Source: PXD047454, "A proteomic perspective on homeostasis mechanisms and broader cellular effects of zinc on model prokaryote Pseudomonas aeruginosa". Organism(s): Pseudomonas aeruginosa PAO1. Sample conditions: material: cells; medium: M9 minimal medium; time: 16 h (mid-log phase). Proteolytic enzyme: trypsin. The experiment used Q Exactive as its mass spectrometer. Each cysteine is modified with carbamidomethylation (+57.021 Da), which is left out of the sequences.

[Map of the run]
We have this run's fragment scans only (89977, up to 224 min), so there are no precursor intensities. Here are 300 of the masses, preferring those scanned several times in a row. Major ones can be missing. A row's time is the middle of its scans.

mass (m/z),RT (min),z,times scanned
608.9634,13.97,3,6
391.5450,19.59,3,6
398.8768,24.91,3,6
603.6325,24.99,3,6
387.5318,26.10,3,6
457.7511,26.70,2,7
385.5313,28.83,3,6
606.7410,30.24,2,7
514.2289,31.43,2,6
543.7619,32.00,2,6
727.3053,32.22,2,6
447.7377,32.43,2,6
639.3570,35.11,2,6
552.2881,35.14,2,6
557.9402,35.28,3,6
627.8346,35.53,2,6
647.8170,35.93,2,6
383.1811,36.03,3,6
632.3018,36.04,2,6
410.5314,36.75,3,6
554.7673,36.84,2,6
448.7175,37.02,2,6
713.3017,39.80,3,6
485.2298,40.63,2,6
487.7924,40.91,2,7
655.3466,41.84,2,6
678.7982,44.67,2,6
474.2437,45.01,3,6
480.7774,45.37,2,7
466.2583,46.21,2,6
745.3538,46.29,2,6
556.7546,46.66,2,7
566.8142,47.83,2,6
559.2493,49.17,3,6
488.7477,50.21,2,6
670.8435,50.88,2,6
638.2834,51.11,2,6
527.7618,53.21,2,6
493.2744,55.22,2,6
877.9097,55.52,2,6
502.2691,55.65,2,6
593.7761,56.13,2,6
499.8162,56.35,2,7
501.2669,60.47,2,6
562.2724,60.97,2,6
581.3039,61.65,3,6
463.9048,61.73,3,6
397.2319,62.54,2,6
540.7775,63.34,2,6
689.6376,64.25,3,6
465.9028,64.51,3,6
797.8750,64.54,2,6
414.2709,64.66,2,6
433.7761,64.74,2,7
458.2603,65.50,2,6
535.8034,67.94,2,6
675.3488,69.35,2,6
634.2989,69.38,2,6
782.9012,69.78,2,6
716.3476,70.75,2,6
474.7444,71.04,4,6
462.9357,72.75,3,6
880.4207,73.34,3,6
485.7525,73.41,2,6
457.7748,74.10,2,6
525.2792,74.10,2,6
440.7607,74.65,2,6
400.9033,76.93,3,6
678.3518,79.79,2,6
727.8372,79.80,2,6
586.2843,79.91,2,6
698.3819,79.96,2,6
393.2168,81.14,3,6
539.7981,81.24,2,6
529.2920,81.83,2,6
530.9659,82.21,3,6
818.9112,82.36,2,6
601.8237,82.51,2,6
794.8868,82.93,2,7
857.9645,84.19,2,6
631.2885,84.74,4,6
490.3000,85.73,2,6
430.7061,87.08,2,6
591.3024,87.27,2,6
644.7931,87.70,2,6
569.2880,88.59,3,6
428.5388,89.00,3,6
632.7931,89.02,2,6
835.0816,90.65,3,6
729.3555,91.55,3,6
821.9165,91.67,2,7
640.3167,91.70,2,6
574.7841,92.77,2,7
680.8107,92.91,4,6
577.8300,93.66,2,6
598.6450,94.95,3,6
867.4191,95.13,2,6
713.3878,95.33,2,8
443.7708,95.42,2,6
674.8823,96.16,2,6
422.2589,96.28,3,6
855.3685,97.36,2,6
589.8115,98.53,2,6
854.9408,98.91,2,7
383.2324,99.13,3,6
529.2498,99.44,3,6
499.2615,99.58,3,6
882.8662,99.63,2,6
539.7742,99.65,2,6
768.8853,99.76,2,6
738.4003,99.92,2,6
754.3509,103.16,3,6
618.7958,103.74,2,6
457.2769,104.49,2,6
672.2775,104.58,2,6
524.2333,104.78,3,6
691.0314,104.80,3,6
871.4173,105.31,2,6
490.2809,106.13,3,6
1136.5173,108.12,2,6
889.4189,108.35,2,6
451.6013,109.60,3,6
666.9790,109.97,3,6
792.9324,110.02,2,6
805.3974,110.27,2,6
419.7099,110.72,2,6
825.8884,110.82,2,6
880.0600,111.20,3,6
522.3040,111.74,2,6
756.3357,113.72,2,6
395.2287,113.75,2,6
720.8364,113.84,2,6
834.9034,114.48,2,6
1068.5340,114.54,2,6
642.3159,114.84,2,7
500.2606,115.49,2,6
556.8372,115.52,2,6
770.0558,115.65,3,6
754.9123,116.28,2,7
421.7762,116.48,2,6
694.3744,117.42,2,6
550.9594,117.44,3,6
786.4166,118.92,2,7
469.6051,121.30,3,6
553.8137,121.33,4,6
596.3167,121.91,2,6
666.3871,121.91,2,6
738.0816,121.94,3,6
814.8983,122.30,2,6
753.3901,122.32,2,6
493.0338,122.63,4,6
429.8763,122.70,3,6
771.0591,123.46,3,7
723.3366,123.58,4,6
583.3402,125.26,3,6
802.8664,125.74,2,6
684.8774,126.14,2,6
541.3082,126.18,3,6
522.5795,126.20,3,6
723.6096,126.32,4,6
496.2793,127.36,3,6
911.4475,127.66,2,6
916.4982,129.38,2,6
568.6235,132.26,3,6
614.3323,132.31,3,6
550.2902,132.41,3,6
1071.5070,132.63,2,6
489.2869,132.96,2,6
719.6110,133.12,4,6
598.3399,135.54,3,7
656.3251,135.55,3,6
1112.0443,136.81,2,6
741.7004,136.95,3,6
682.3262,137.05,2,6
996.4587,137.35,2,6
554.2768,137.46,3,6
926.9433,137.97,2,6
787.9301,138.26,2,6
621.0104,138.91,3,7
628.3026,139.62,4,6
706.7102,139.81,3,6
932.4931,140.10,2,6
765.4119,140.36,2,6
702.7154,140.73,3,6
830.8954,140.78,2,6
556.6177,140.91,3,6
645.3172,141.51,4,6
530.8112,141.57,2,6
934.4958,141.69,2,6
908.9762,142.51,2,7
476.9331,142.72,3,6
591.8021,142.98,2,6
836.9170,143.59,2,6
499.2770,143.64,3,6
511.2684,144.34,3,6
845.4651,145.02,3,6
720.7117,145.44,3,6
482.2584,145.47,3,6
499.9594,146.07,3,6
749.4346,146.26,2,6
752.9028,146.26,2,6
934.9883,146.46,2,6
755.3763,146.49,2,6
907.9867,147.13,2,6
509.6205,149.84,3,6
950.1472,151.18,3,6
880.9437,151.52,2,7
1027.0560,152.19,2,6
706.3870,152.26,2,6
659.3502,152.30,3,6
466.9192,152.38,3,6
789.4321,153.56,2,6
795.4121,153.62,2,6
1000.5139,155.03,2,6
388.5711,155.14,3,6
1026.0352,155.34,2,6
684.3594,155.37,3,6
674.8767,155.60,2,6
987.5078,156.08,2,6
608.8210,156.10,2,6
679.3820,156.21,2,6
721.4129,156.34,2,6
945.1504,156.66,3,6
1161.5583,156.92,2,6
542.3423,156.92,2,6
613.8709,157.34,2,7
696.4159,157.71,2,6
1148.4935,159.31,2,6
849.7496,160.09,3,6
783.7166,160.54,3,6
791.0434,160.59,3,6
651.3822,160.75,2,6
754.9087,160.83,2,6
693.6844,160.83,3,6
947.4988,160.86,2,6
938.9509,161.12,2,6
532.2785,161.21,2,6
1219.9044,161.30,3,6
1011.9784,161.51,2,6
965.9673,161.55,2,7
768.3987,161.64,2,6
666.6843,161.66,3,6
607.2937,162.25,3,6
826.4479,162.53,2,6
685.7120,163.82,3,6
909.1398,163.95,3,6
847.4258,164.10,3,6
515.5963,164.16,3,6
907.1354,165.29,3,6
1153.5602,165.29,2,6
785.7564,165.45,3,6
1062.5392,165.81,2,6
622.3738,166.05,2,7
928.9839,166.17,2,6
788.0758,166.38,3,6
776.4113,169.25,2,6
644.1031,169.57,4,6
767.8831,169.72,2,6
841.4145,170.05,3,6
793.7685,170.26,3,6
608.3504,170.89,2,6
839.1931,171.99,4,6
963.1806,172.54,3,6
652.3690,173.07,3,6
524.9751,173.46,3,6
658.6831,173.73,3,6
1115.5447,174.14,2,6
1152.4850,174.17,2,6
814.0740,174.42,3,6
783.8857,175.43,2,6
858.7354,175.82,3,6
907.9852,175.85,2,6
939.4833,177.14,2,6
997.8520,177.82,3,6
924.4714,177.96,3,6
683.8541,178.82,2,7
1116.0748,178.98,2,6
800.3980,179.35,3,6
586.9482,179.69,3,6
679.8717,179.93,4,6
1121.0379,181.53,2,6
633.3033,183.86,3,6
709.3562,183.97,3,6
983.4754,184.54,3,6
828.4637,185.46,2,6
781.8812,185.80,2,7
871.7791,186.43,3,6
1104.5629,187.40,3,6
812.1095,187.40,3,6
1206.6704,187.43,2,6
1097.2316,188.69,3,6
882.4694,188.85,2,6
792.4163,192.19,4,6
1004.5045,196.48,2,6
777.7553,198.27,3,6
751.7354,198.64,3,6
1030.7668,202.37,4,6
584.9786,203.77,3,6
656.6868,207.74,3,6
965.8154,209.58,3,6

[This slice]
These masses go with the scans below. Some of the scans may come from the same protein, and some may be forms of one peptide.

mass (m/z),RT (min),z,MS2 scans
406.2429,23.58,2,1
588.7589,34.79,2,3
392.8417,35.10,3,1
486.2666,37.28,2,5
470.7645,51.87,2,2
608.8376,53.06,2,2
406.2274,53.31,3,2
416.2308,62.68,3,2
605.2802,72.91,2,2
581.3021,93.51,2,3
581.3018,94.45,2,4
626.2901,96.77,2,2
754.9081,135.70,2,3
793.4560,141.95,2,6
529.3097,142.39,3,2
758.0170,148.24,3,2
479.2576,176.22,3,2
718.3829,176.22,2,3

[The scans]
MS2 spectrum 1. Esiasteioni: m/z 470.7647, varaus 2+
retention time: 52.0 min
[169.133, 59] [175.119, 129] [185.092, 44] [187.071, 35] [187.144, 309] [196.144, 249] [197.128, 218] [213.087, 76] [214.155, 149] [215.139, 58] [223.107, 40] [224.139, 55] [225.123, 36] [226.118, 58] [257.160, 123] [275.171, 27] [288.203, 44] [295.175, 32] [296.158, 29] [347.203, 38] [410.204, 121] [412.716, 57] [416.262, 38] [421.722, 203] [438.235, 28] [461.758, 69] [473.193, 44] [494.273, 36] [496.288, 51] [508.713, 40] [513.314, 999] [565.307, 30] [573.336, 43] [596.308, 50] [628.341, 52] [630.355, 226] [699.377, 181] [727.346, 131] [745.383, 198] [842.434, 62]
What each peak is: 175.12 y1 +R, 288.20 y2 +L, 416.26 y3 +Q, 513.31 y4 +P, 257.16 y4++, 628.34 y5 +D, 699.38 y6 +A, 496.29 y4-NH3, 224.14 b2-H2O, 225.12 b2-NH3, 295.18 b3-H2O, 296.16 b3-NH3, 410.20 b4-H2O, 214.16 a2, 461.76 prec-H2O++, 185.09 int DP-CO, 187.07 int AD, 213.09 int DP, 226.12 int PQ
Peptide: QIADPQLR (confidence 0.99)
Protein: Probable flavin-binding monooxygenase (PA2097, Q9I218)
Looks chimeric with: VPDGPLTSR (2+), giving 197.13 b2, 573.34 y5, 630.36 y6, 745.38 y7, 842.43 y8

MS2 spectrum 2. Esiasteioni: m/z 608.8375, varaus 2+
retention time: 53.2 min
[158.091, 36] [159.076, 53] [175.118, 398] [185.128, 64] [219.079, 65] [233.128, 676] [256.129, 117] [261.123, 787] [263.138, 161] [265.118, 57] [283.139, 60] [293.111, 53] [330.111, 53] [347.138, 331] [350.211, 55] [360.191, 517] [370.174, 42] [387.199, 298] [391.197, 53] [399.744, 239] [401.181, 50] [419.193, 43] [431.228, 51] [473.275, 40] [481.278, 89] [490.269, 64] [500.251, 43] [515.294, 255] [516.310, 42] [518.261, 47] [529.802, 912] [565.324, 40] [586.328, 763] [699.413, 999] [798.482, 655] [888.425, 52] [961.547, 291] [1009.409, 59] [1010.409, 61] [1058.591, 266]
What each peak is: 175.12 y1 +R, 387.20 y3 +PD, 515.29 y4 +K, 586.33 y5 +A, 699.41 y6 +I, 350.21 y6++, 798.48 y7 +V, 399.74 y7++, 961.55 y8 +Y, 481.28 y8++, 1058.59 y9 +P, 529.80 y9++, 565.32 y10++ +A, 159.08 b2 +SA, 256.13 b3 +P, 419.19 b4 +Y, 518.26 b5 +V, 158.09 y1-NH3, 370.17 y3-NH3, 401.18 b4-H2O, 500.25 b5-H2O, 391.20 a4, 490.27 a5, 185.13 int IA, 233.13 int PY-CO, 261.12 int PY, 263.14 int YV, 360.19 int PYV, 431.23 int APYV, 473.28 int PYVI
Peptide: SAPYVIAKPDR (confidence 0.99)
Protein: Probable flavin-binding monooxygenase (PA2097, Q9I218)

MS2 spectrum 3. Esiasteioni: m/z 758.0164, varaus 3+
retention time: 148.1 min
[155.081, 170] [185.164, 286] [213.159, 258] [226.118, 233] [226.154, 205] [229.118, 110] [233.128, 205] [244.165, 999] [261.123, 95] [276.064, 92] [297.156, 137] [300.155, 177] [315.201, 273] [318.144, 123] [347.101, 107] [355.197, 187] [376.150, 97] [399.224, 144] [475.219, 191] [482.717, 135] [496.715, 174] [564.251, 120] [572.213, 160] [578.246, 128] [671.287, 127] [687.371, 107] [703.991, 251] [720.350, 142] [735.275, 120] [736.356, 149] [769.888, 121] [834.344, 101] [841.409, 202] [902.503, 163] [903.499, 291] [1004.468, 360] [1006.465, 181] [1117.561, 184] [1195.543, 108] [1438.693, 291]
What each peak is: 244.17 y2 +PK, 841.41 y7, 1004.47 y8 +Y, 1117.56 y9 +L, 1438.69 y12 +PSH, 1006.47 y18++, 261.12 b2 +YP, 318.14 b3 +G, 735.28 b7, 834.34 b8 +V, 578.25 b11++ +PSH, 226.15 y2-H2O, 355.20 y3-H2O, 736.36 y6-H2O, 233.13 a2, 155.08 int PG, 226.12 int PGA, 276.06 int CD, 297.16 int PGAA, 347.10 int ACD, 572.21 int PGAACD
Peptide: YPGAACDVPSHLYSFSFEPK (confidence 0.90)
Protein: Probable flavin-binding monooxygenase (PA2097, Q9I218)

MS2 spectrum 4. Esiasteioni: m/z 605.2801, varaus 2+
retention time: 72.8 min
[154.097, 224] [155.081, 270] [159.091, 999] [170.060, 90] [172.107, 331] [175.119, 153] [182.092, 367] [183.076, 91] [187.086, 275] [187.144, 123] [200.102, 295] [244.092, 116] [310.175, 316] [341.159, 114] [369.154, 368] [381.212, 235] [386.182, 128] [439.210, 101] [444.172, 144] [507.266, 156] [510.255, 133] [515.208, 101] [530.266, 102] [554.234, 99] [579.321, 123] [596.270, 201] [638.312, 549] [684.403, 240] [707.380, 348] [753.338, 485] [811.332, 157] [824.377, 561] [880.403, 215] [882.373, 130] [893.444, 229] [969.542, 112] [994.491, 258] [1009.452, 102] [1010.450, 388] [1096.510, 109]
What each peak is: 310.18 y2 +YK, 381.21 y3 +A, 510.26 y4 +E, 638.31 y6 +GA, 753.34 y7 +D, 824.38 y8 +A, 1010.45 y9 +W, 200.10 b2 +QA, 386.18 b3 +W, 182.09 b2-H2O, 183.08 b2-NH3, 369.15 b3-NH3, 439.21 b4-H2O, 554.23 b5-H2O, 811.33 b8-H2O, 882.37 b9-H2O, 172.11 a2, 596.27 prec-H2O++, 244.09 int ADG, 159.09 Imm-W
Peptide: QAWADGAEAYK (confidence 0.99)
Protein: Probable flavin-binding monooxygenase (PA2097, Q9I218)

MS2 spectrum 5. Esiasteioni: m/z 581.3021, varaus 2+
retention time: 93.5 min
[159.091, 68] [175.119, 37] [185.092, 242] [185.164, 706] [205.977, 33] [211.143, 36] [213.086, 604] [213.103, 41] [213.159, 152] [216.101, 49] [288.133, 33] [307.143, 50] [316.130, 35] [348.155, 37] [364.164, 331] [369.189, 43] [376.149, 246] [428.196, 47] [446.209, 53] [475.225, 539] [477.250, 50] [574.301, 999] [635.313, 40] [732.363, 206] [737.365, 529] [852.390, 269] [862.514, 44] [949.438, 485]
What each peak is: 307.14 y2 +CK, 364.16 y3 +G, 477.25 y4 +L, 574.30 y5 +P, 737.37 y6 +Y, 369.19 y6++, 852.39 y7 +D, 949.44 y8 +P, 475.23 y8++, 213.16 b2 +LV, 185.16 a2, 185.09 int PD-CO, 211.14 int PL, 213.09 int PD, 376.15 int PDY, 428.20 int PLGC
Peptide: LVPDYPLGCK (confidence 0.99)
Protein: Probable flavin-binding monooxygenase (PA2097, Q9I218)

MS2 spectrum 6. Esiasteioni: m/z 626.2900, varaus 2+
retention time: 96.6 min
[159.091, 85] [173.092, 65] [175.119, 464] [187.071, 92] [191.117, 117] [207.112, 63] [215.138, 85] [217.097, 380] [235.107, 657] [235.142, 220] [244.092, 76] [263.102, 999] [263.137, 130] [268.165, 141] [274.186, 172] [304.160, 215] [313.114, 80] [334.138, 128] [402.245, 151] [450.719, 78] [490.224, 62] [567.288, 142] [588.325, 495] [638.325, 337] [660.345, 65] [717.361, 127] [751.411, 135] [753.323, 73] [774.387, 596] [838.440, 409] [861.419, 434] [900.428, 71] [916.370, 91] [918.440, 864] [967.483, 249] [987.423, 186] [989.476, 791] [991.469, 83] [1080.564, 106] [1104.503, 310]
What each peak is: 175.12 y1 +R, 274.19 y2 +V, 402.25 y3 +Q, 588.33 y4 +W, 717.36 y5 +E, 774.39 y6 +G, 861.42 y7 +S, 918.44 y8 +G, 989.48 y9 +A, 1104.50 y10 +D, 263.10 b2 +FD, 334.14 b3 +A, 900.43 y8-H2O, 450.72 y8-H2O++, 235.11 a2, 187.07 int DA, 244.09 int DAG, 159.09 Imm-W
Peptide: FDAGSGEWQVR (confidence 0.99)
Protein: Probable flavin-binding monooxygenase (PA2097, Q9I218)

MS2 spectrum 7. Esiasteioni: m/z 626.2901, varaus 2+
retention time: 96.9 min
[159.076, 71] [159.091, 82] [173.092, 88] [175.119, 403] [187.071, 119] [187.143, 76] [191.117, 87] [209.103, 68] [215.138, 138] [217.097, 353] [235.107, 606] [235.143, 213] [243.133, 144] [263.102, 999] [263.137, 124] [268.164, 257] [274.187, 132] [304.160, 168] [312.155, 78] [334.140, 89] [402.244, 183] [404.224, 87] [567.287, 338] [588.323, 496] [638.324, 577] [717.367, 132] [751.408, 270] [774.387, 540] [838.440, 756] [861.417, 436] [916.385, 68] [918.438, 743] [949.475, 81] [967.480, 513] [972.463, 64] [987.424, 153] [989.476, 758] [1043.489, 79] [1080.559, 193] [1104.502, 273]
The same precursor as scan 6 and at about the same time. Shared peaks include scan 6's y3, y4, y5, y6, y7, y8, y9 and y10.
What each peak is: 175.12 y1 +R, 274.19 y2 +V, 402.24 y3 +Q, 588.32 y4 +W, 717.37 y5 +E, 774.39 y6 +G, 861.42 y7 +S, 918.44 y8 +G, 989.48 y9 +A, 1104.50 y10 +D, 263.10 b2 +FD, 334.14 b3 +A, 235.11 a2, 159.08 int DA-CO, 187.07 int DA, 159.09 Imm-W
Peptide: FDAGSGEWQVR (confidence 0.99)
Protein: Probable flavin-binding monooxygenase (PA2097, Q9I218)

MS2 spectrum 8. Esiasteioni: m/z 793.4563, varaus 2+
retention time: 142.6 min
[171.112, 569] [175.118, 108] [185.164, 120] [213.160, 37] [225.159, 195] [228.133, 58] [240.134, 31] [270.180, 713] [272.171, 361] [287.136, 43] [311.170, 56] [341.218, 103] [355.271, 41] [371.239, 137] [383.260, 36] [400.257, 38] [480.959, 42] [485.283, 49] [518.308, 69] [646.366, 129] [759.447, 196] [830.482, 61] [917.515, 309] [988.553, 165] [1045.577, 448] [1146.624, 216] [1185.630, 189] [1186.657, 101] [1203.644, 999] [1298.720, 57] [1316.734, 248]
What each peak is: 175.12 y1 +R, 272.17 y2 +P, 371.24 y3 +V, 518.31 y4 +F, 646.37 y5 +Q, 759.45 y6 +I, 830.48 y7 +A, 917.52 y8 +S, 988.55 y9 +A, 1045.58 y10 +G, 1146.62 y11 +T, 1203.64 y12 +G, 1316.73 y13 +I, 171.11 b2 +VA, 270.18 b3 +V, 383.26 b4 +I, 1185.63 y12-H2O, 1298.72 y13-H2O, 355.27 a4, 185.16 int VI-CO, 213.16 int VI, 287.14 int GTGA, 341.22 int AVIG
Peptide: VAVIGTGASAIQFVPR (confidence 0.99)
Protein: Probable flavin-binding monooxygenase (PA2097, Q9I218)

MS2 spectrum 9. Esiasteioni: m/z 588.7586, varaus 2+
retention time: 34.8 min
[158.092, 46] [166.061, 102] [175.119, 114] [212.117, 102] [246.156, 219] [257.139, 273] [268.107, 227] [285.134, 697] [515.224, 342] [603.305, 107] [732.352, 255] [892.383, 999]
What each peak is: 175.12 y1 +R, 246.16 y2 +A, 603.31 y5 +VEE, 732.35 y6 +E, 892.38 y7 +C, 515.22 y8++ +H, 285.13 b2 +FH, 158.09 y1-NH3, 257.14 a2
Peptide: FHCEVEEAR (confidence 0.99)
Protein: Probable flavin-binding monooxygenase (PA2097, Q9I218)

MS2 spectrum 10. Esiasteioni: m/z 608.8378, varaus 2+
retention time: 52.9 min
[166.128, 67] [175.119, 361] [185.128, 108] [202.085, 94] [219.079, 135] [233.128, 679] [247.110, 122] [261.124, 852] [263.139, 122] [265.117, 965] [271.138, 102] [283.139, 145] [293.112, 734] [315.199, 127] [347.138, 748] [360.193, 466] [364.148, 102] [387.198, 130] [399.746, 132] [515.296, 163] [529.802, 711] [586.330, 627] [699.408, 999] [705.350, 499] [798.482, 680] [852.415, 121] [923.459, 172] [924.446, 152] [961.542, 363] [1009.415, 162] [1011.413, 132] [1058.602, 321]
Same precursor as scan 2 and at about the same time. The peaks in common include scan 2's y4, y5, y6, y7, y7++, y8, y9 and y9++.
What each peak is: 175.12 y1 +R, 387.20 y3 +PD, 515.30 y4 +K, 586.33 y5 +A, 699.41 y6 +I, 798.48 y7 +V, 399.75 y7++, 961.54 y8 +Y, 1058.60 y9 +P, 529.80 y9++, 360.19 int PYV
Peptide: SAPYVIAKPDR (confidence 0.99)
Protein: Probable flavin-binding monooxygenase (PA2097, Q9I218)
Looks chimeric with: YEAFGTAGNASK (2+), giving 293.11 b2, 364.15 b3, 705.35 y8, 852.42 y9, 923.46 y10

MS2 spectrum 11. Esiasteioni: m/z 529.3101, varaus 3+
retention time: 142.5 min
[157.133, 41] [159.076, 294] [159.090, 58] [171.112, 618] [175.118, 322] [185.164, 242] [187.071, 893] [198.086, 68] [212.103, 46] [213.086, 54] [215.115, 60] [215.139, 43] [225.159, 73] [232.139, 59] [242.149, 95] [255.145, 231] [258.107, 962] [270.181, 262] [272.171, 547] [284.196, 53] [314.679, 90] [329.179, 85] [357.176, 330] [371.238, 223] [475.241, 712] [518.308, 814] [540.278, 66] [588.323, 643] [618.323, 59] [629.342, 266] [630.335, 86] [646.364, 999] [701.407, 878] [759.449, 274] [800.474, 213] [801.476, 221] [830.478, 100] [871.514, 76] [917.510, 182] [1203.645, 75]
Same neutral mass as scan 8, at another charge and at about the same time. Shared peaks include scan 8's y2, y3, y4, y5, y6, y7, y8 and y12.
What each peak is: 175.12 y1 +R, 272.17 y2 +P, 371.24 y3 +V, 518.31 y4 +F, 646.36 y5 +Q, 759.45 y6 +I, 830.48 y7 +A, 917.51 y8 +S, 1203.65 y12, 171.11 b2 +VA, 270.18 b3 +V, 255.15 y2-NH3, 629.34 y5-NH3, 159.08 int GT, 242.15 int IQ, 284.20 int AVI, 329.18 int IGTG
Peptide: VAVIGTGASAIQFVPR (confidence 0.90)
Protein: Probable flavin-binding monooxygenase (PA2097, Q9I218)
Looks chimeric with: DAAVLLGWGR (2+), giving 187.07 b2, 232.14 y2, 258.11 b3, 357.18 b4, 475.24 y4, 588.32 y5, 701.41 y6, 800.47 y7, 871.51 y8

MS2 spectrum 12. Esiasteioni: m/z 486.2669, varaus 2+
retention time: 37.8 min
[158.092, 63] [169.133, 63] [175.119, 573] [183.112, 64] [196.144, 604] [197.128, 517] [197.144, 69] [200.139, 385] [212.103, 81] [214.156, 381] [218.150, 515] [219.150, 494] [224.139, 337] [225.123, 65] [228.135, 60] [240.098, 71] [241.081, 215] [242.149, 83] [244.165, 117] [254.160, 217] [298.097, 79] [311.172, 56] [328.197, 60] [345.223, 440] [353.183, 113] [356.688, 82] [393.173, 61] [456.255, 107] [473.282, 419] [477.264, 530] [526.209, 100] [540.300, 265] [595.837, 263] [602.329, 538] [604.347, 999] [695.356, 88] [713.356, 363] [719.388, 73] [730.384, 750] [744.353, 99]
What each peak is: 175.12 y1 +R, 345.22 y3 +GL, 473.28 y4 +Q, 602.33 y5 +E, 730.38 y6 +Q, 242.15 b2 +QL, 158.09 y1-NH3, 328.20 y3-NH3, 456.26 y4-NH3, 713.36 y6-NH3, 356.69 y6-H2O++, 224.14 b2-H2O, 225.12 b2-NH3, 353.18 b3-NH3, 214.16 a2, 477.26 prec-H2O++
Peptide: QLQEQGLR (confidence 0.99)
Protein: Probable flavin-binding monooxygenase (PA2097, Q9I218)

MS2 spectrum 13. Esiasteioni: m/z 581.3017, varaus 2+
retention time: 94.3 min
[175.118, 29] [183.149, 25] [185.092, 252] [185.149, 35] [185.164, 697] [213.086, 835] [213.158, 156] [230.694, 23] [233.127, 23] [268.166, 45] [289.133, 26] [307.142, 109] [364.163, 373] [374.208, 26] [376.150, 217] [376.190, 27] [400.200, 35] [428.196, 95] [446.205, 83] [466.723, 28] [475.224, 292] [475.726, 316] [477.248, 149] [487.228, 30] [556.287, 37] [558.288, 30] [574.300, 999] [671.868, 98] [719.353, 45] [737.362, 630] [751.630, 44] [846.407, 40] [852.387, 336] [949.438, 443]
The same precursor as scan 5. Recurring here: that scan's y2, y3, y4, y5, y6, y7, y8 and y8++.
What each peak is: 307.14 y2 +CK, 364.16 y3 +G, 477.25 y4 +L, 574.30 y5 +P, 737.36 y6 +Y, 852.39 y7 +D, 949.44 y8 +P, 475.22 y8++, 213.16 b2 +LV, 289.13 y2-H2O, 185.16 a2, 185.09 int PD-CO, 213.09 int PD, 268.17 int PLG, 374.21 int YPL, 376.15 int PDY, 428.20 int PLGC, 475.73 y8++ iso1
Peptide: LVPDYPLGCK (confidence 0.99)
Protein: Probable flavin-binding monooxygenase (PA2097, Q9I218)

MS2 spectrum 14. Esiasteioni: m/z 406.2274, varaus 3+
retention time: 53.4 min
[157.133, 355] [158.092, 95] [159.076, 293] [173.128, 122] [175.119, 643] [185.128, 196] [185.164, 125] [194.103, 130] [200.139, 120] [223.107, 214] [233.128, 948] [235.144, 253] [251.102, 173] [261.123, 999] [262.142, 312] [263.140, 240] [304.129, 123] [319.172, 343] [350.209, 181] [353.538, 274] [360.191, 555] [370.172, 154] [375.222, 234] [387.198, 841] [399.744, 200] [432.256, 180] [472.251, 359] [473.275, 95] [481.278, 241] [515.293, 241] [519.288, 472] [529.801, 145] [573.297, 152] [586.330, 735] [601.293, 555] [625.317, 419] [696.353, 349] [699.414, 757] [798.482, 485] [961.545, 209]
Same neutral mass as scan 2, at another charge and at about the same time. The peaks in common include scan 2's y5, y6, y6++, y7, y7++, y8, y8++ and y9++.
What each peak is: 175.12 y1 +R, 387.20 y3 +PD, 194.10 y3++, 515.29 y4 +K, 586.33 y5 +A, 699.41 y6 +I, 350.21 y6++, 798.48 y7 +V, 399.74 y7++, 961.55 y8 +Y, 481.28 y8++, 529.80 y9++ +P, 353.54 y9+++, 159.08 b2 +SA, 158.09 y1-NH3, 370.17 y3-NH3, 360.19 int PYV, 473.28 int PYVI
Peptide: SAPYVIAKPDR (confidence 0.99)
Protein: Probable flavin-binding monooxygenase (PA2097, Q9I218)
Looks chimeric with: TRVDEVSLSGR (3+), giving 319.17 y3, 432.26 y4, 472.25 b4, 519.29 y5, 601.29 b5

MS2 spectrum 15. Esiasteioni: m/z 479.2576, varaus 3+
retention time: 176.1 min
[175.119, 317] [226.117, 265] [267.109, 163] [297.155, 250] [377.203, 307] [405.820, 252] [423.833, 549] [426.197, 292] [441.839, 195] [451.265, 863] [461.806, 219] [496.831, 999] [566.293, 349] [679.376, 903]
What each peak is: 175.12 y1 +R, 451.27 y3 +YL, 566.29 y4 +D, 679.38 y5 +L, 226.12 int PQ, 297.16 int APQ, 426.20 int PQAE
Peptide: FAPQAEILDYLR (confidence 0.90)
Protein: Probable flavin-binding monooxygenase (PA2097, Q9I218)

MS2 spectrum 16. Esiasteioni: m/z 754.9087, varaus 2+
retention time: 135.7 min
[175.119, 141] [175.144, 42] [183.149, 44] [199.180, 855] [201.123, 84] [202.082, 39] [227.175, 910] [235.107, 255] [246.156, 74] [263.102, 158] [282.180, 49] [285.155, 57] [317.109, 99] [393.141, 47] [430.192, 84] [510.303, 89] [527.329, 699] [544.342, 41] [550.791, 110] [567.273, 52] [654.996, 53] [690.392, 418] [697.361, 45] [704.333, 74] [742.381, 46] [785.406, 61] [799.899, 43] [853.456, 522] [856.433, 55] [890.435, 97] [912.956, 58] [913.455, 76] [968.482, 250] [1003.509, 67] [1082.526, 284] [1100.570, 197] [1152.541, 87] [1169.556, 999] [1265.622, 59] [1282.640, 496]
What each peak is: 175.12 y1 +R, 246.16 y2 +A, 527.33 y5 +PAL, 690.39 y6 +Y, 853.46 y7 +Y, 968.48 y8 +D, 1082.53 y9 +N, 1169.56 y10 +S, 1282.64 y11 +I, 227.18 b2 +IL, 510.30 y5-NH3, 1265.62 y11-NH3, 199.18 a2, 201.12 int IS, 202.08 int SN, 282.18 int PAL, 317.11 int SND, 393.14 int NDY, 430.19 int ISND
Peptide: ILISNDYYPALAR (confidence 0.99)
Protein: Probable flavin-binding monooxygenase (PA2097, Q9I218)

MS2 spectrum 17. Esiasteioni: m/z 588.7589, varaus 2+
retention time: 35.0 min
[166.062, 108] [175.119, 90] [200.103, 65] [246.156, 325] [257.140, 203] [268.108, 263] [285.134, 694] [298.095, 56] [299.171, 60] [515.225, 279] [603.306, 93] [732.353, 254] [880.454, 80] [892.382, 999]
The same precursor as scan 9 and at about the same time. Recurring here: scan 9's b2, y1, y2, y5, y6, y7 and y8++.
What each peak is: 175.12 y1 +R, 246.16 y2 +A, 603.31 y5 +VEE, 732.35 y6 +E, 892.38 y7 +C, 515.23 y8++ +H, 285.13 b2 +FH, 257.14 a2, 298.10 int HC
Peptide: FHCEVEEAR (confidence 0.99)
Protein: Probable flavin-binding monooxygenase (PA2097, Q9I218)

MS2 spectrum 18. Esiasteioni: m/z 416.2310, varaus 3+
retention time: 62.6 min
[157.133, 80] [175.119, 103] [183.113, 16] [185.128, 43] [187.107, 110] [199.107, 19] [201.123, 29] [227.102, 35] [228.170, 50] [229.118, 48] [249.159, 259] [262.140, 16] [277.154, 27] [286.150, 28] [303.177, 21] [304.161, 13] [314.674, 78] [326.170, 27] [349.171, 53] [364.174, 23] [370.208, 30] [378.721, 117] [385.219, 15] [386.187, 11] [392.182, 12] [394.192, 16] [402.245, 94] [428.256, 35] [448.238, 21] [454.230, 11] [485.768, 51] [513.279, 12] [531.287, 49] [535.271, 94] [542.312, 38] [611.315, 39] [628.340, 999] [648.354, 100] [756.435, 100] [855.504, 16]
What each peak is: 175.12 y1 +R, 303.18 y2 +Q, 402.25 y3 +V, 531.29 y4 +E, 628.34 y5 +P, 314.67 y5++, 756.44 y6 +K, 378.72 y6++, 855.50 y7 +V, 428.26 y7++, 485.77 y8++ +D, 542.31 y9++ +L, 277.15 b2 +YL, 392.18 b3 +D, 286.15 y2-NH3, 385.22 y3-NH3, 513.28 y4-H2O, 611.32 y5-NH3, 370.21 y6-NH3++, 249.16 a2, 199.11 int PE-CO, 201.12 int LD-CO, 227.10 int PE, 228.17 int VK, 229.12 int LD, 326.17 int PEV, 454.23 int PEVQ
Peptide: YLDVKPEVQR (confidence 0.99)
Protein: Probable flavin-binding monooxygenase (PA2097, Q9I218)
Looks chimeric with: ALISVSDK (2+), giving 185.13 b2, 262.14 y2, 349.17 y3, 448.24 y4, 535.27 y5, 648.35 y6

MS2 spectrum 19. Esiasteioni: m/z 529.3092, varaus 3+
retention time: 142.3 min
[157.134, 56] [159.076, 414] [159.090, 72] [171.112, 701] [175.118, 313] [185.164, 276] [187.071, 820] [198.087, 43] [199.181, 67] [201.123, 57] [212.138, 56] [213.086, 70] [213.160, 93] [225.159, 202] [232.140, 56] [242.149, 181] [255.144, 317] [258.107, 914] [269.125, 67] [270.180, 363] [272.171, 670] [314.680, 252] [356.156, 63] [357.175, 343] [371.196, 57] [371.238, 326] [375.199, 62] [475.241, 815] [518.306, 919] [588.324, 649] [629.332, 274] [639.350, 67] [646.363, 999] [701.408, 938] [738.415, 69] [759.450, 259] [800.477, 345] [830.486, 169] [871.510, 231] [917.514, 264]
Same precursor as scan 11 and at about the same time. Recurring here: that scan's y1, y2, y3, y4, y5, y6, y7 and y8.
What each peak is: 175.12 y1 +R, 272.17 y2 +P, 371.24 y3 +V, 518.31 y4 +F, 646.36 y5 +Q, 759.45 y6 +I, 830.49 y7 +A, 917.51 y8 +S, 171.11 b2 +VA, 270.18 b3 +V, 255.14 y2-NH3, 629.33 y5-NH3, 738.42 b9-H2O, 159.08 int GT, 185.16 int VI-CO, 213.16 int VI, 242.15 int IQ, 375.20 int QFV
Peptide: VAVIGTGASAIQFVPR (confidence 0.99)
Protein: Probable flavin-binding monooxygenase (PA2097, Q9I218)
Looks chimeric with: DAAVLLGWGR (2+), giving 187.07 b2, 232.14 y2, 258.11 b3, 357.18 b4, 475.24 y4, 588.32 y5, 701.41 y6, 800.48 y7, 871.51 y8

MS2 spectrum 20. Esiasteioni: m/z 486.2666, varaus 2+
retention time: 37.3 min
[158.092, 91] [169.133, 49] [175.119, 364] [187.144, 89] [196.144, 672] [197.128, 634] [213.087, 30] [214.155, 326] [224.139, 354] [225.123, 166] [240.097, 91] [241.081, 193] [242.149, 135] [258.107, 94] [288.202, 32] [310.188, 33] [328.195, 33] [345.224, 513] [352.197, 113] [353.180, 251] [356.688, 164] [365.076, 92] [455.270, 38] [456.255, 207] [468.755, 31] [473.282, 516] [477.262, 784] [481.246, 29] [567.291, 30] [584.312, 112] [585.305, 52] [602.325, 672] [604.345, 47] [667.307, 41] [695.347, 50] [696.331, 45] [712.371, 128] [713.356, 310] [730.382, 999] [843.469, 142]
The same precursor as scan 12. The peaks in common include that scan's b2, y1, y3, y4, y5 and y6.
What each peak is: 175.12 y1 +R, 288.20 y2 +L, 345.22 y3 +G, 473.28 y4 +Q, 602.33 y5 +E, 730.38 y6 +Q, 843.47 y7 +L, 242.15 b2 +QL, 158.09 y1-NH3, 328.20 y3-NH3, 455.27 y4-H2O, 456.26 y4-NH3, 584.31 y5-H2O, 712.37 y6-H2O, 713.36 y6-NH3, 356.69 y6-H2O++, 224.14 b2-H2O, 225.12 b2-NH3, 352.20 b3-H2O, 353.18 b3-NH3, 667.31 b6-NH3, 214.16 a2, 477.26 prec-H2O++, 240.10 int QE-H2O, 258.11 int QE
Peptide: QLQEQGLR (confidence 0.99)
Protein: Probable flavin-binding monooxygenase (PA2097, Q9I218)

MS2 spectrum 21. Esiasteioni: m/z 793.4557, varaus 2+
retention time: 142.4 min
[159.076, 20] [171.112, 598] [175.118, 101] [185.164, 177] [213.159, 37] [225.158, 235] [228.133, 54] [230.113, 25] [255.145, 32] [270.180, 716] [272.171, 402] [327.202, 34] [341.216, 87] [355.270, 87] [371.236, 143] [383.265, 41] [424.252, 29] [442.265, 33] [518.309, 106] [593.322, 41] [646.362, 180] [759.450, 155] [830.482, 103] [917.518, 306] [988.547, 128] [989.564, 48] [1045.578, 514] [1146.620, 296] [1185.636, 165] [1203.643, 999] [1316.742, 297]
Same precursor as scan 8 and at about the same time. The peaks in common include that scan's y6, y7, y8, y9, y10, y11, y12 and y13.
What each peak is: 175.12 y1 +R, 272.17 y2 +P, 371.24 y3 +V, 518.31 y4 +F, 646.36 y5 +Q, 759.45 y6 +I, 830.48 y7 +A, 917.52 y8 +S, 988.55 y9 +A, 1045.58 y10 +G, 1146.62 y11 +T, 1203.64 y12 +G, 1316.74 y13 +I, 171.11 b2 +VA, 270.18 b3 +V, 383.27 b4 +I, 255.15 y2-NH3, 1185.64 y12-H2O, 593.32 y12-H2O++, 355.27 a4, 159.08 int GT, 185.16 int VI-CO, 213.16 int VI, 230.11 int TGA, 341.22 int AVIG
Peptide: VAVIGTGASAIQFVPR (confidence 0.99)
Protein: Probable flavin-binding monooxygenase (PA2097, Q9I218)

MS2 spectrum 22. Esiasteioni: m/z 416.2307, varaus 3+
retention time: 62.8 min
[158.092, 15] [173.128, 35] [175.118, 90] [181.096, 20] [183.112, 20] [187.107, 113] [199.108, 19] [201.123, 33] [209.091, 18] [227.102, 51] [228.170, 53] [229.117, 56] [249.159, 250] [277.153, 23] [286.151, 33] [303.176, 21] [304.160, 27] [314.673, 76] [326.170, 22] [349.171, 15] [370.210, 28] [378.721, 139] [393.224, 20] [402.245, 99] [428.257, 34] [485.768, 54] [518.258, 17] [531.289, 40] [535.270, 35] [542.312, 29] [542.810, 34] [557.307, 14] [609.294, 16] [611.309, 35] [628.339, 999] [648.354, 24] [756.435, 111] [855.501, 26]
The same precursor as scan 18 and at about the same time. Shared peaks include scan 18's y5, y5++, y6, y6++, y7, y7++, y8++ and y9++.
What each peak is: 175.12 y1 +R, 303.18 y2 +Q, 402.25 y3 +V, 531.29 y4 +E, 628.34 y5 +P, 314.67 y5++, 756.44 y6 +K, 378.72 y6++, 855.50 y7 +V, 428.26 y7++, 485.77 y8++ +D, 542.31 y9++ +L, 277.15 b2 +YL, 158.09 y1-NH3, 286.15 y2-NH3, 611.31 y5-NH3, 370.21 y6-NH3++, 249.16 a2, 199.11 int PE-CO, 201.12 int LD-CO, 209.09 int PE-H2O, 227.10 int PE, 228.17 int VK, 229.12 int LD, 326.17 int PEV, 542.81 y9++ iso1
Peptide: YLDVKPEVQR (confidence 0.99)
Protein: Probable flavin-binding monooxygenase (PA2097, Q9I218)

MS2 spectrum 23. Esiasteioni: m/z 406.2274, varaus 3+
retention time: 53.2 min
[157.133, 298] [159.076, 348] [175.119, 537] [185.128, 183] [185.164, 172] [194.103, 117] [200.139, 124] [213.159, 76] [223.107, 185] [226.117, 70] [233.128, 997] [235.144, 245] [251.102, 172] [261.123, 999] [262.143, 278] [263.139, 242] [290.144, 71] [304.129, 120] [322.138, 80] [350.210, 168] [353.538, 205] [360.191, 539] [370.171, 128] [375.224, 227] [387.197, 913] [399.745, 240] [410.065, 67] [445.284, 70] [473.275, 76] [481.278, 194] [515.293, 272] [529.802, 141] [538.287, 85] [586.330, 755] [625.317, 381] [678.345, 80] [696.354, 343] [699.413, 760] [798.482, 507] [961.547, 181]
The same precursor as scan 14 and at about the same time. Recurring here: that scan's y6, y6++, y7, y7++, y8, y8++, y9++ and y9+++.
What each peak is: 175.12 y1 +R, 290.14 y2 +D, 387.20 y3 +P, 194.10 y3++, 515.29 y4 +K, 586.33 y5 +A, 699.41 y6 +I, 350.21 y6++, 798.48 y7 +V, 399.75 y7++, 961.55 y8 +Y, 481.28 y8++, 529.80 y9++ +P, 353.54 y9+++, 159.08 b2 +SA, 370.17 y3-NH3, 157.13 int IA-CO, 185.13 int IA, 185.16 int VI-CO, 200.14 int AK, 213.16 int VI, 233.13 int PY-CO, 235.14 int YV-CO, 261.12 int PY, 263.14 int YV, 360.19 int PYV, 473.28 int PYVI
Peptide: SAPYVIAKPDR (confidence 0.99)
Protein: Probable flavin-binding monooxygenase (PA2097, Q9I218)

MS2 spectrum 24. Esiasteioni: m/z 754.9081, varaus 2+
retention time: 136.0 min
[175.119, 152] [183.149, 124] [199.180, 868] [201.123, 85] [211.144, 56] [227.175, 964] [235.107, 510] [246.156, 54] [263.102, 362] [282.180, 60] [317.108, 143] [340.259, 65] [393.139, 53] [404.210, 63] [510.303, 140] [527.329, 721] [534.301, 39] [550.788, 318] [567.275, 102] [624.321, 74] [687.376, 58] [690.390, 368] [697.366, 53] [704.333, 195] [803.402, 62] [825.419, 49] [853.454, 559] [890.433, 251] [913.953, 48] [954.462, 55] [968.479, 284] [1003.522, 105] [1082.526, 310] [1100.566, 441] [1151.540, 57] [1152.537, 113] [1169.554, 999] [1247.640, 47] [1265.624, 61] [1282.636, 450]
The same precursor as scan 16 and at about the same time. The peaks in common include scan 16's y2, y5, y6, y7, y8, y9, y10 and y11.
What each peak is: 175.12 y1 +R, 246.16 y2 +A, 527.33 y5 +PAL, 690.39 y6 +Y, 853.45 y7 +Y, 968.48 y8 +D, 1082.53 y9 +N, 1169.55 y10 +S, 1282.64 y11 +I, 227.18 b2 +IL, 340.26 b3 +I, 510.30 y5-NH3, 1151.54 y10-H2O, 1152.54 y10-NH3, 1265.62 y11-NH3, 199.18 a2, 201.12 int IS, 282.18 int PAL, 317.11 int SND, 393.14 int NDY
Peptide: ILISNDYYPALAR (confidence 0.99)
Protein: Probable flavin-binding monooxygenase (PA2097, Q9I218)

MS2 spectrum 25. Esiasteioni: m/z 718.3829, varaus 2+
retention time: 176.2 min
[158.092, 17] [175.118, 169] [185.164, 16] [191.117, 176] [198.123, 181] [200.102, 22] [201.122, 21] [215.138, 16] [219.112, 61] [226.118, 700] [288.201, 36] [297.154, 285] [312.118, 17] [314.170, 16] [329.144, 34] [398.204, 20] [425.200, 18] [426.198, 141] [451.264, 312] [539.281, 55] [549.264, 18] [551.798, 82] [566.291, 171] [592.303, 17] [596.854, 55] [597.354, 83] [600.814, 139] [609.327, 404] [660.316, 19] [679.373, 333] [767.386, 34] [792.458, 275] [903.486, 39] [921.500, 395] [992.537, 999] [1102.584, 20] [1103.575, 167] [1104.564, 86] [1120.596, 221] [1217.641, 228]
The same neutral mass as scan 15, in a different charge state and at about the same time. Recurring here: that scan's y1, y3, y4 and y5.
What each peak is: 175.12 y1 +R, 288.20 y2 +L, 451.26 y3 +Y, 566.29 y4 +D, 679.37 y5 +L, 792.46 y6 +I, 921.50 y7 +E, 992.54 y8 +A, 1120.60 y9 +Q, 1217.64 y10 +P, 609.33 y10++, 219.11 b2 +FA, 158.09 y1-NH3, 549.26 y4-NH3, 903.49 y7-H2O, 1102.58 y9-H2O, 1103.58 y9-NH3, 551.80 y9-H2O++, 600.81 y10-NH3++, 191.12 a2, 198.12 int PQ-CO, 200.10 int QA, 226.12 int PQ, 297.15 int APQ, 314.17 int AEI, 329.14 int QAE, 426.20 int PQAE, 539.28 int PQAEI
Peptide: FAPQAEILDYLR (confidence 0.99)
Protein: Probable flavin-binding monooxygenase (PA2097, Q9I218)

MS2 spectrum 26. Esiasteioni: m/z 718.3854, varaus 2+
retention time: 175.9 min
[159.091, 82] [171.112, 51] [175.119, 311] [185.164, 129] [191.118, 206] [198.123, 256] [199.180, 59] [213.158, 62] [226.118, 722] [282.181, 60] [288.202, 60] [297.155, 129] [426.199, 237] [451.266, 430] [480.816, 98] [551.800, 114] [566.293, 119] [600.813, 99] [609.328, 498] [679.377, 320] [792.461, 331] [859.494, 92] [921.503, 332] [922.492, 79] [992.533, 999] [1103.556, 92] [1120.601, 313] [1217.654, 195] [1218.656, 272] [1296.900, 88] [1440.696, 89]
Same precursor as scan 25 and at about the same time. Recurring here: scan 25's y4, y5, y6, y7, y8, y9, y10 and y10++.
What each peak is: 175.12 y1 +R, 288.20 y2 +L, 451.27 y3 +Y, 566.29 y4 +D, 679.38 y5 +L, 792.46 y6 +I, 921.50 y7 +E, 992.53 y8 +A, 1120.60 y9 +Q, 1217.65 y10 +P, 609.33 y10++, 551.80 y9-H2O++, 600.81 y10-NH3++, 191.12 a2, 198.12 int PQ-CO, 226.12 int PQ, 297.16 int APQ, 426.20 int PQAE, 1218.66 y10 iso1
Peptide: FAPQAEILDYLR (confidence 0.99)
Protein: Probable flavin-binding monooxygenase (PA2097, Q9I218)

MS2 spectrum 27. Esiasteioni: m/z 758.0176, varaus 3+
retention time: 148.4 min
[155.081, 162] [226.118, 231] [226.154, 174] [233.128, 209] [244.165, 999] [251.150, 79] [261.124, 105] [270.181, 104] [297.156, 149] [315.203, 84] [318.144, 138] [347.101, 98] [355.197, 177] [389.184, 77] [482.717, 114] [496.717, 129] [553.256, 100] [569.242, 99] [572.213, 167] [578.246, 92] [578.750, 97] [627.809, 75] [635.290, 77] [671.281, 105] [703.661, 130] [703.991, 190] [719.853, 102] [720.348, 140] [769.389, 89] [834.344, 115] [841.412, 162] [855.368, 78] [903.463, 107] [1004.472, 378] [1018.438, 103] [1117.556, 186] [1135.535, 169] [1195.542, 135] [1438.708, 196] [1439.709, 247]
Same precursor as scan 3 and at about the same time. Shared peaks include that scan's b3, b8, b11++, y2, y7, y8, y9 and y12.
What each peak is: 244.17 y2 +PK, 841.41 y7, 1004.47 y8 +Y, 1117.56 y9 +L, 627.81 y10++ +H, 1438.71 y12 +PS, 719.85 y12++, 769.39 y13++ +V, 703.66 y19+++, 261.12 b2 +YP, 318.14 b3 +G, 389.18 b4 +A, 834.34 b8, 1018.44 b10 +PS, 578.25 b11++ +H, 226.15 y2-H2O, 355.20 y3-H2O, 569.24 b11-H2O++, 233.13 a2, 155.08 int PG, 226.12 int PGA, 251.15 int HL, 297.16 int PGAA, 347.10 int ACD, 572.21 int PGAACD, 578.75 b11++ iso1, 703.99 y19+++ iso1, 720.35 y12++ iso1, 1439.71 y12 iso1
Peptide: YPGAACDVPSHLYSFSFEPK (confidence 0.99)
Protein: Probable flavin-binding monooxygenase (PA2097, Q9I218)

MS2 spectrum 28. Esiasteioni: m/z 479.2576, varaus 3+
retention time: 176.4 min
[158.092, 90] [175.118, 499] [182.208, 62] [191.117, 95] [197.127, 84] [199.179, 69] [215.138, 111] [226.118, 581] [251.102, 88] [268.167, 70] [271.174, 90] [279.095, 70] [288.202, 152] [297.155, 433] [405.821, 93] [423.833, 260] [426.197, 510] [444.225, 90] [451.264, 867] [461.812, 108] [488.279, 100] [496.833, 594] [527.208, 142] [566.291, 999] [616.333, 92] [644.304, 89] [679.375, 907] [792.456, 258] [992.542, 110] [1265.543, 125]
The same precursor as scan 15 and at about the same time. Recurring here: scan 15's y1, y3, y4 and y5.
What each peak is: 175.12 y1 +R, 288.20 y2 +L, 451.26 y3 +Y, 566.29 y4 +D, 679.38 y5 +L, 792.46 y6 +I, 992.54 y8 +AE, 444.23 b4, 644.30 b6 +AE, 158.09 y1-NH3, 271.17 y2-NH3, 191.12 a2, 226.12 int PQ, 251.10 int DY-CO, 279.10 int DY, 297.16 int APQ, 426.20 int PQAE
Peptide: FAPQAEILDYLR (confidence 0.99)
Protein: Probable flavin-binding monooxygenase (PA2097, Q9I218)

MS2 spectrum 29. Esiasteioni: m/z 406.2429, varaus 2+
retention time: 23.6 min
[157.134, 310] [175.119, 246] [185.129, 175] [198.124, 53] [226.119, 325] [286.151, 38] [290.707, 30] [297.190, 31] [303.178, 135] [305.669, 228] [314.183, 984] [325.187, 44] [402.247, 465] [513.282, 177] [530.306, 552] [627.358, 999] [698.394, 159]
What each peak is: 175.12 y1 +R, 303.18 y2 +Q, 402.25 y3 +V, 530.31 y4 +Q, 627.36 y5 +P, 314.18 y5++, 698.39 y6 +A, 185.13 b2 +IA, 286.15 y2-NH3, 513.28 y4-NH3, 305.67 y5-NH3++, 157.13 a2, 198.12 int PQ-CO, 226.12 int PQ, 325.19 int PQV
Peptide: IAPQVQR (confidence 0.99)
Protein: Probable flavin-binding monooxygenase (PA2097, Q9I218)

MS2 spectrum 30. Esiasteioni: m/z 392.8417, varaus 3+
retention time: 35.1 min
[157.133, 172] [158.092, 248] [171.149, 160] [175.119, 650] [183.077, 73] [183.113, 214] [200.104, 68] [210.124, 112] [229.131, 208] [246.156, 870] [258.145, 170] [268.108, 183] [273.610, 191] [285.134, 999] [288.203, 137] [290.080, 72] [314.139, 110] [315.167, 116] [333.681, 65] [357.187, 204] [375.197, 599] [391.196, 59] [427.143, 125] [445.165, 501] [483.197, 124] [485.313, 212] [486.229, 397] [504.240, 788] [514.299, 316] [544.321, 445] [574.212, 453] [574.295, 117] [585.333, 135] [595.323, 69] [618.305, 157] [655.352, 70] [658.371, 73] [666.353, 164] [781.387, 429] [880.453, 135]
The same neutral mass as scan 17, in a different charge state and at about the same time. Shared peaks include scan 17's b2, y1 and y2.
What each peak is: 175.12 y1 +R, 246.16 y2 +A, 375.20 y3 +E, 504.24 y4 +E, 285.13 b2 +FH, 445.17 b3 +C, 574.21 b4 +E, 158.09 y1-NH3, 229.13 y2-NH3, 357.19 y3-H2O, 486.23 y4-H2O, 290.08 int CE
Peptide: FHCEVEEAR (confidence 0.99)
Protein: Probable flavin-binding monooxygenase (PA2097, Q9I218)

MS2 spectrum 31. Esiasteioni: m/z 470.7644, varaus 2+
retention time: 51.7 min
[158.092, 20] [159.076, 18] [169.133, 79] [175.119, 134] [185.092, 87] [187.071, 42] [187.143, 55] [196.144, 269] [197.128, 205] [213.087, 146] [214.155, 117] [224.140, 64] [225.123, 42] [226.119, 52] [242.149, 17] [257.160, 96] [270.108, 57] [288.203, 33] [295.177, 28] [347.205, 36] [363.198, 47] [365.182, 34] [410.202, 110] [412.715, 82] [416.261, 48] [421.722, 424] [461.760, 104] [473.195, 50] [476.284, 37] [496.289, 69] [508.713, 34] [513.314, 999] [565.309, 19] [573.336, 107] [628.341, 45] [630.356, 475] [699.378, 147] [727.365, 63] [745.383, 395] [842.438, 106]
Same precursor as scan 1 and at about the same time. The peaks in common include that scan's y1, y2, y3, y4, y4++, y5 and y6.
What each peak is: 175.12 y1 +R, 288.20 y2 +L, 416.26 y3 +Q, 513.31 y4 +P, 257.16 y4++, 628.34 y5 +D, 699.38 y6 +A, 242.15 b2 +QI, 158.09 y1-NH3, 496.29 y4-NH3, 224.14 b2-H2O, 225.12 b2-NH3, 295.18 b3-H2O, 410.20 b4-H2O, 214.16 a2, 461.76 prec-H2O++, 159.08 int AD-CO, 185.09 int DP-CO, 187.07 int AD, 213.09 int DP, 226.12 int PQ
Peptide: QIADPQLR (confidence 0.99)
Protein: Probable flavin-binding monooxygenase (PA2097, Q9I218)
Looks chimeric with: VPDGPLTSR (2+), giving 197.13 b2, 363.20 y3, 476.28 y4, 573.34 y5, 630.36 y6, 745.38 y7, 842.44 y8

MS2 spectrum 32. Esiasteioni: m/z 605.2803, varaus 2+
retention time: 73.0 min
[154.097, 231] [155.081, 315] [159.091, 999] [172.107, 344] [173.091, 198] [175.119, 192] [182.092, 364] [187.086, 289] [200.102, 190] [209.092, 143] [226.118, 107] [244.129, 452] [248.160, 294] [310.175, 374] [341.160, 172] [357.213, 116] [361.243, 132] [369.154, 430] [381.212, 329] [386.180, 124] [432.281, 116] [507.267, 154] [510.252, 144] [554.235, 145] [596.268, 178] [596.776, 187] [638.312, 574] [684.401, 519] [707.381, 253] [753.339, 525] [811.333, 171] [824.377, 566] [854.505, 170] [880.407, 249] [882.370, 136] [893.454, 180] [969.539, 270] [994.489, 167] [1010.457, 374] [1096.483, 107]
Same precursor as scan 4 and at about the same time. Shared peaks include scan 4's b3, y2, y3, y4, y6, y7, y8 and y9.
What each peak is: 310.18 y2 +YK, 381.21 y3 +A, 510.25 y4 +E, 638.31 y6 +GA, 753.34 y7 +D, 824.38 y8 +A, 1010.46 y9 +W, 200.10 b2 +QA, 386.18 b3 +W, 182.09 b2-H2O, 369.15 b3-NH3, 554.24 b5-H2O, 811.33 b8-H2O, 882.37 b9-H2O, 172.11 a2, 596.27 prec-H2O++, 159.09 Imm-W
Peptide: QAWADGAEAYK (confidence 0.99)
Protein: Probable flavin-binding monooxygenase (PA2097, Q9I218)

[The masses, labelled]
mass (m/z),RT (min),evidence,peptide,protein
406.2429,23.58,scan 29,IAPQVQR,Probable flavin-binding monooxygenase (Q9I218)
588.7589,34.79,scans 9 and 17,FHCEVEEAR,Probable flavin-binding monooxygenase (Q9I218)
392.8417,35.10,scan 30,FHCEVEEAR,Probable flavin-binding monooxygenase (Q9I218)
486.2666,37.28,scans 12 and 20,QLQEQGLR,Probable flavin-binding monooxygenase (Q9I218)
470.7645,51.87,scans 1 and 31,QIADPQLR,Probable flavin-binding monooxygenase (Q9I218)
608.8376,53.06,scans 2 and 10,SAPYVIAKPDR,Probable flavin-binding monooxygenase (Q9I218)
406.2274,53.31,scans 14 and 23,SAPYVIAKPDR,Probable flavin-binding monooxygenase (Q9I218)
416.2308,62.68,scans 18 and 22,YLDVKPEVQR,Probable flavin-binding monooxygenase (Q9I218)
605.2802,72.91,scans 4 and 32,QAWADGAEAYK,Probable flavin-binding monooxygenase (Q9I218)
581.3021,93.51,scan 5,LVPDYPLGCK,Probable flavin-binding monooxygenase (Q9I218)
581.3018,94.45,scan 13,LVPDYPLGCK,Probable flavin-binding monooxygenase (Q9I218)
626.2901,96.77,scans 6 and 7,FDAGSGEWQVR,Probable flavin-binding monooxygenase (Q9I218)
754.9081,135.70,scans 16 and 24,ILISNDYYPALAR,Probable flavin-binding monooxygenase (Q9I218)
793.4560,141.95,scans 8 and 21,VAVIGTGASAIQFVPR,Probable flavin-binding monooxygenase (Q9I218)
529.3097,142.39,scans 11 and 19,VAVIGTGASAIQFVPR,Probable flavin-binding monooxygenase (Q9I218)
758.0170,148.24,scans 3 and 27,YPGAACDVPSHLYSFSFEPK,Probable flavin-binding monooxygenase (Q9I218)
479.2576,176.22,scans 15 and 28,FAPQAEILDYLR,Probable flavin-binding monooxygenase (Q9I218)
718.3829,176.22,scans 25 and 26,FAPQAEILDYLR,Probable flavin-binding monooxygenase (Q9I218)

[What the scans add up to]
- Scans 1, 2, 3, 4, 5, 6, 7, 8, 9, 10, 11, 12, 13, 14, 15, 16, 17, 18, 19, 20, 21, 22, 23, 24, 25, 26, 27, 28, 29, 30, 31 and 32: 13 peptides of Probable flavin-binding monooxygenase (PA2097, Q9I218). These scans cover residues 55-74, 81-92, 106-125, 179-201, 208-218, 274-281, 284-293, 295-307, 365-375 and 417-434 of its 491 residues.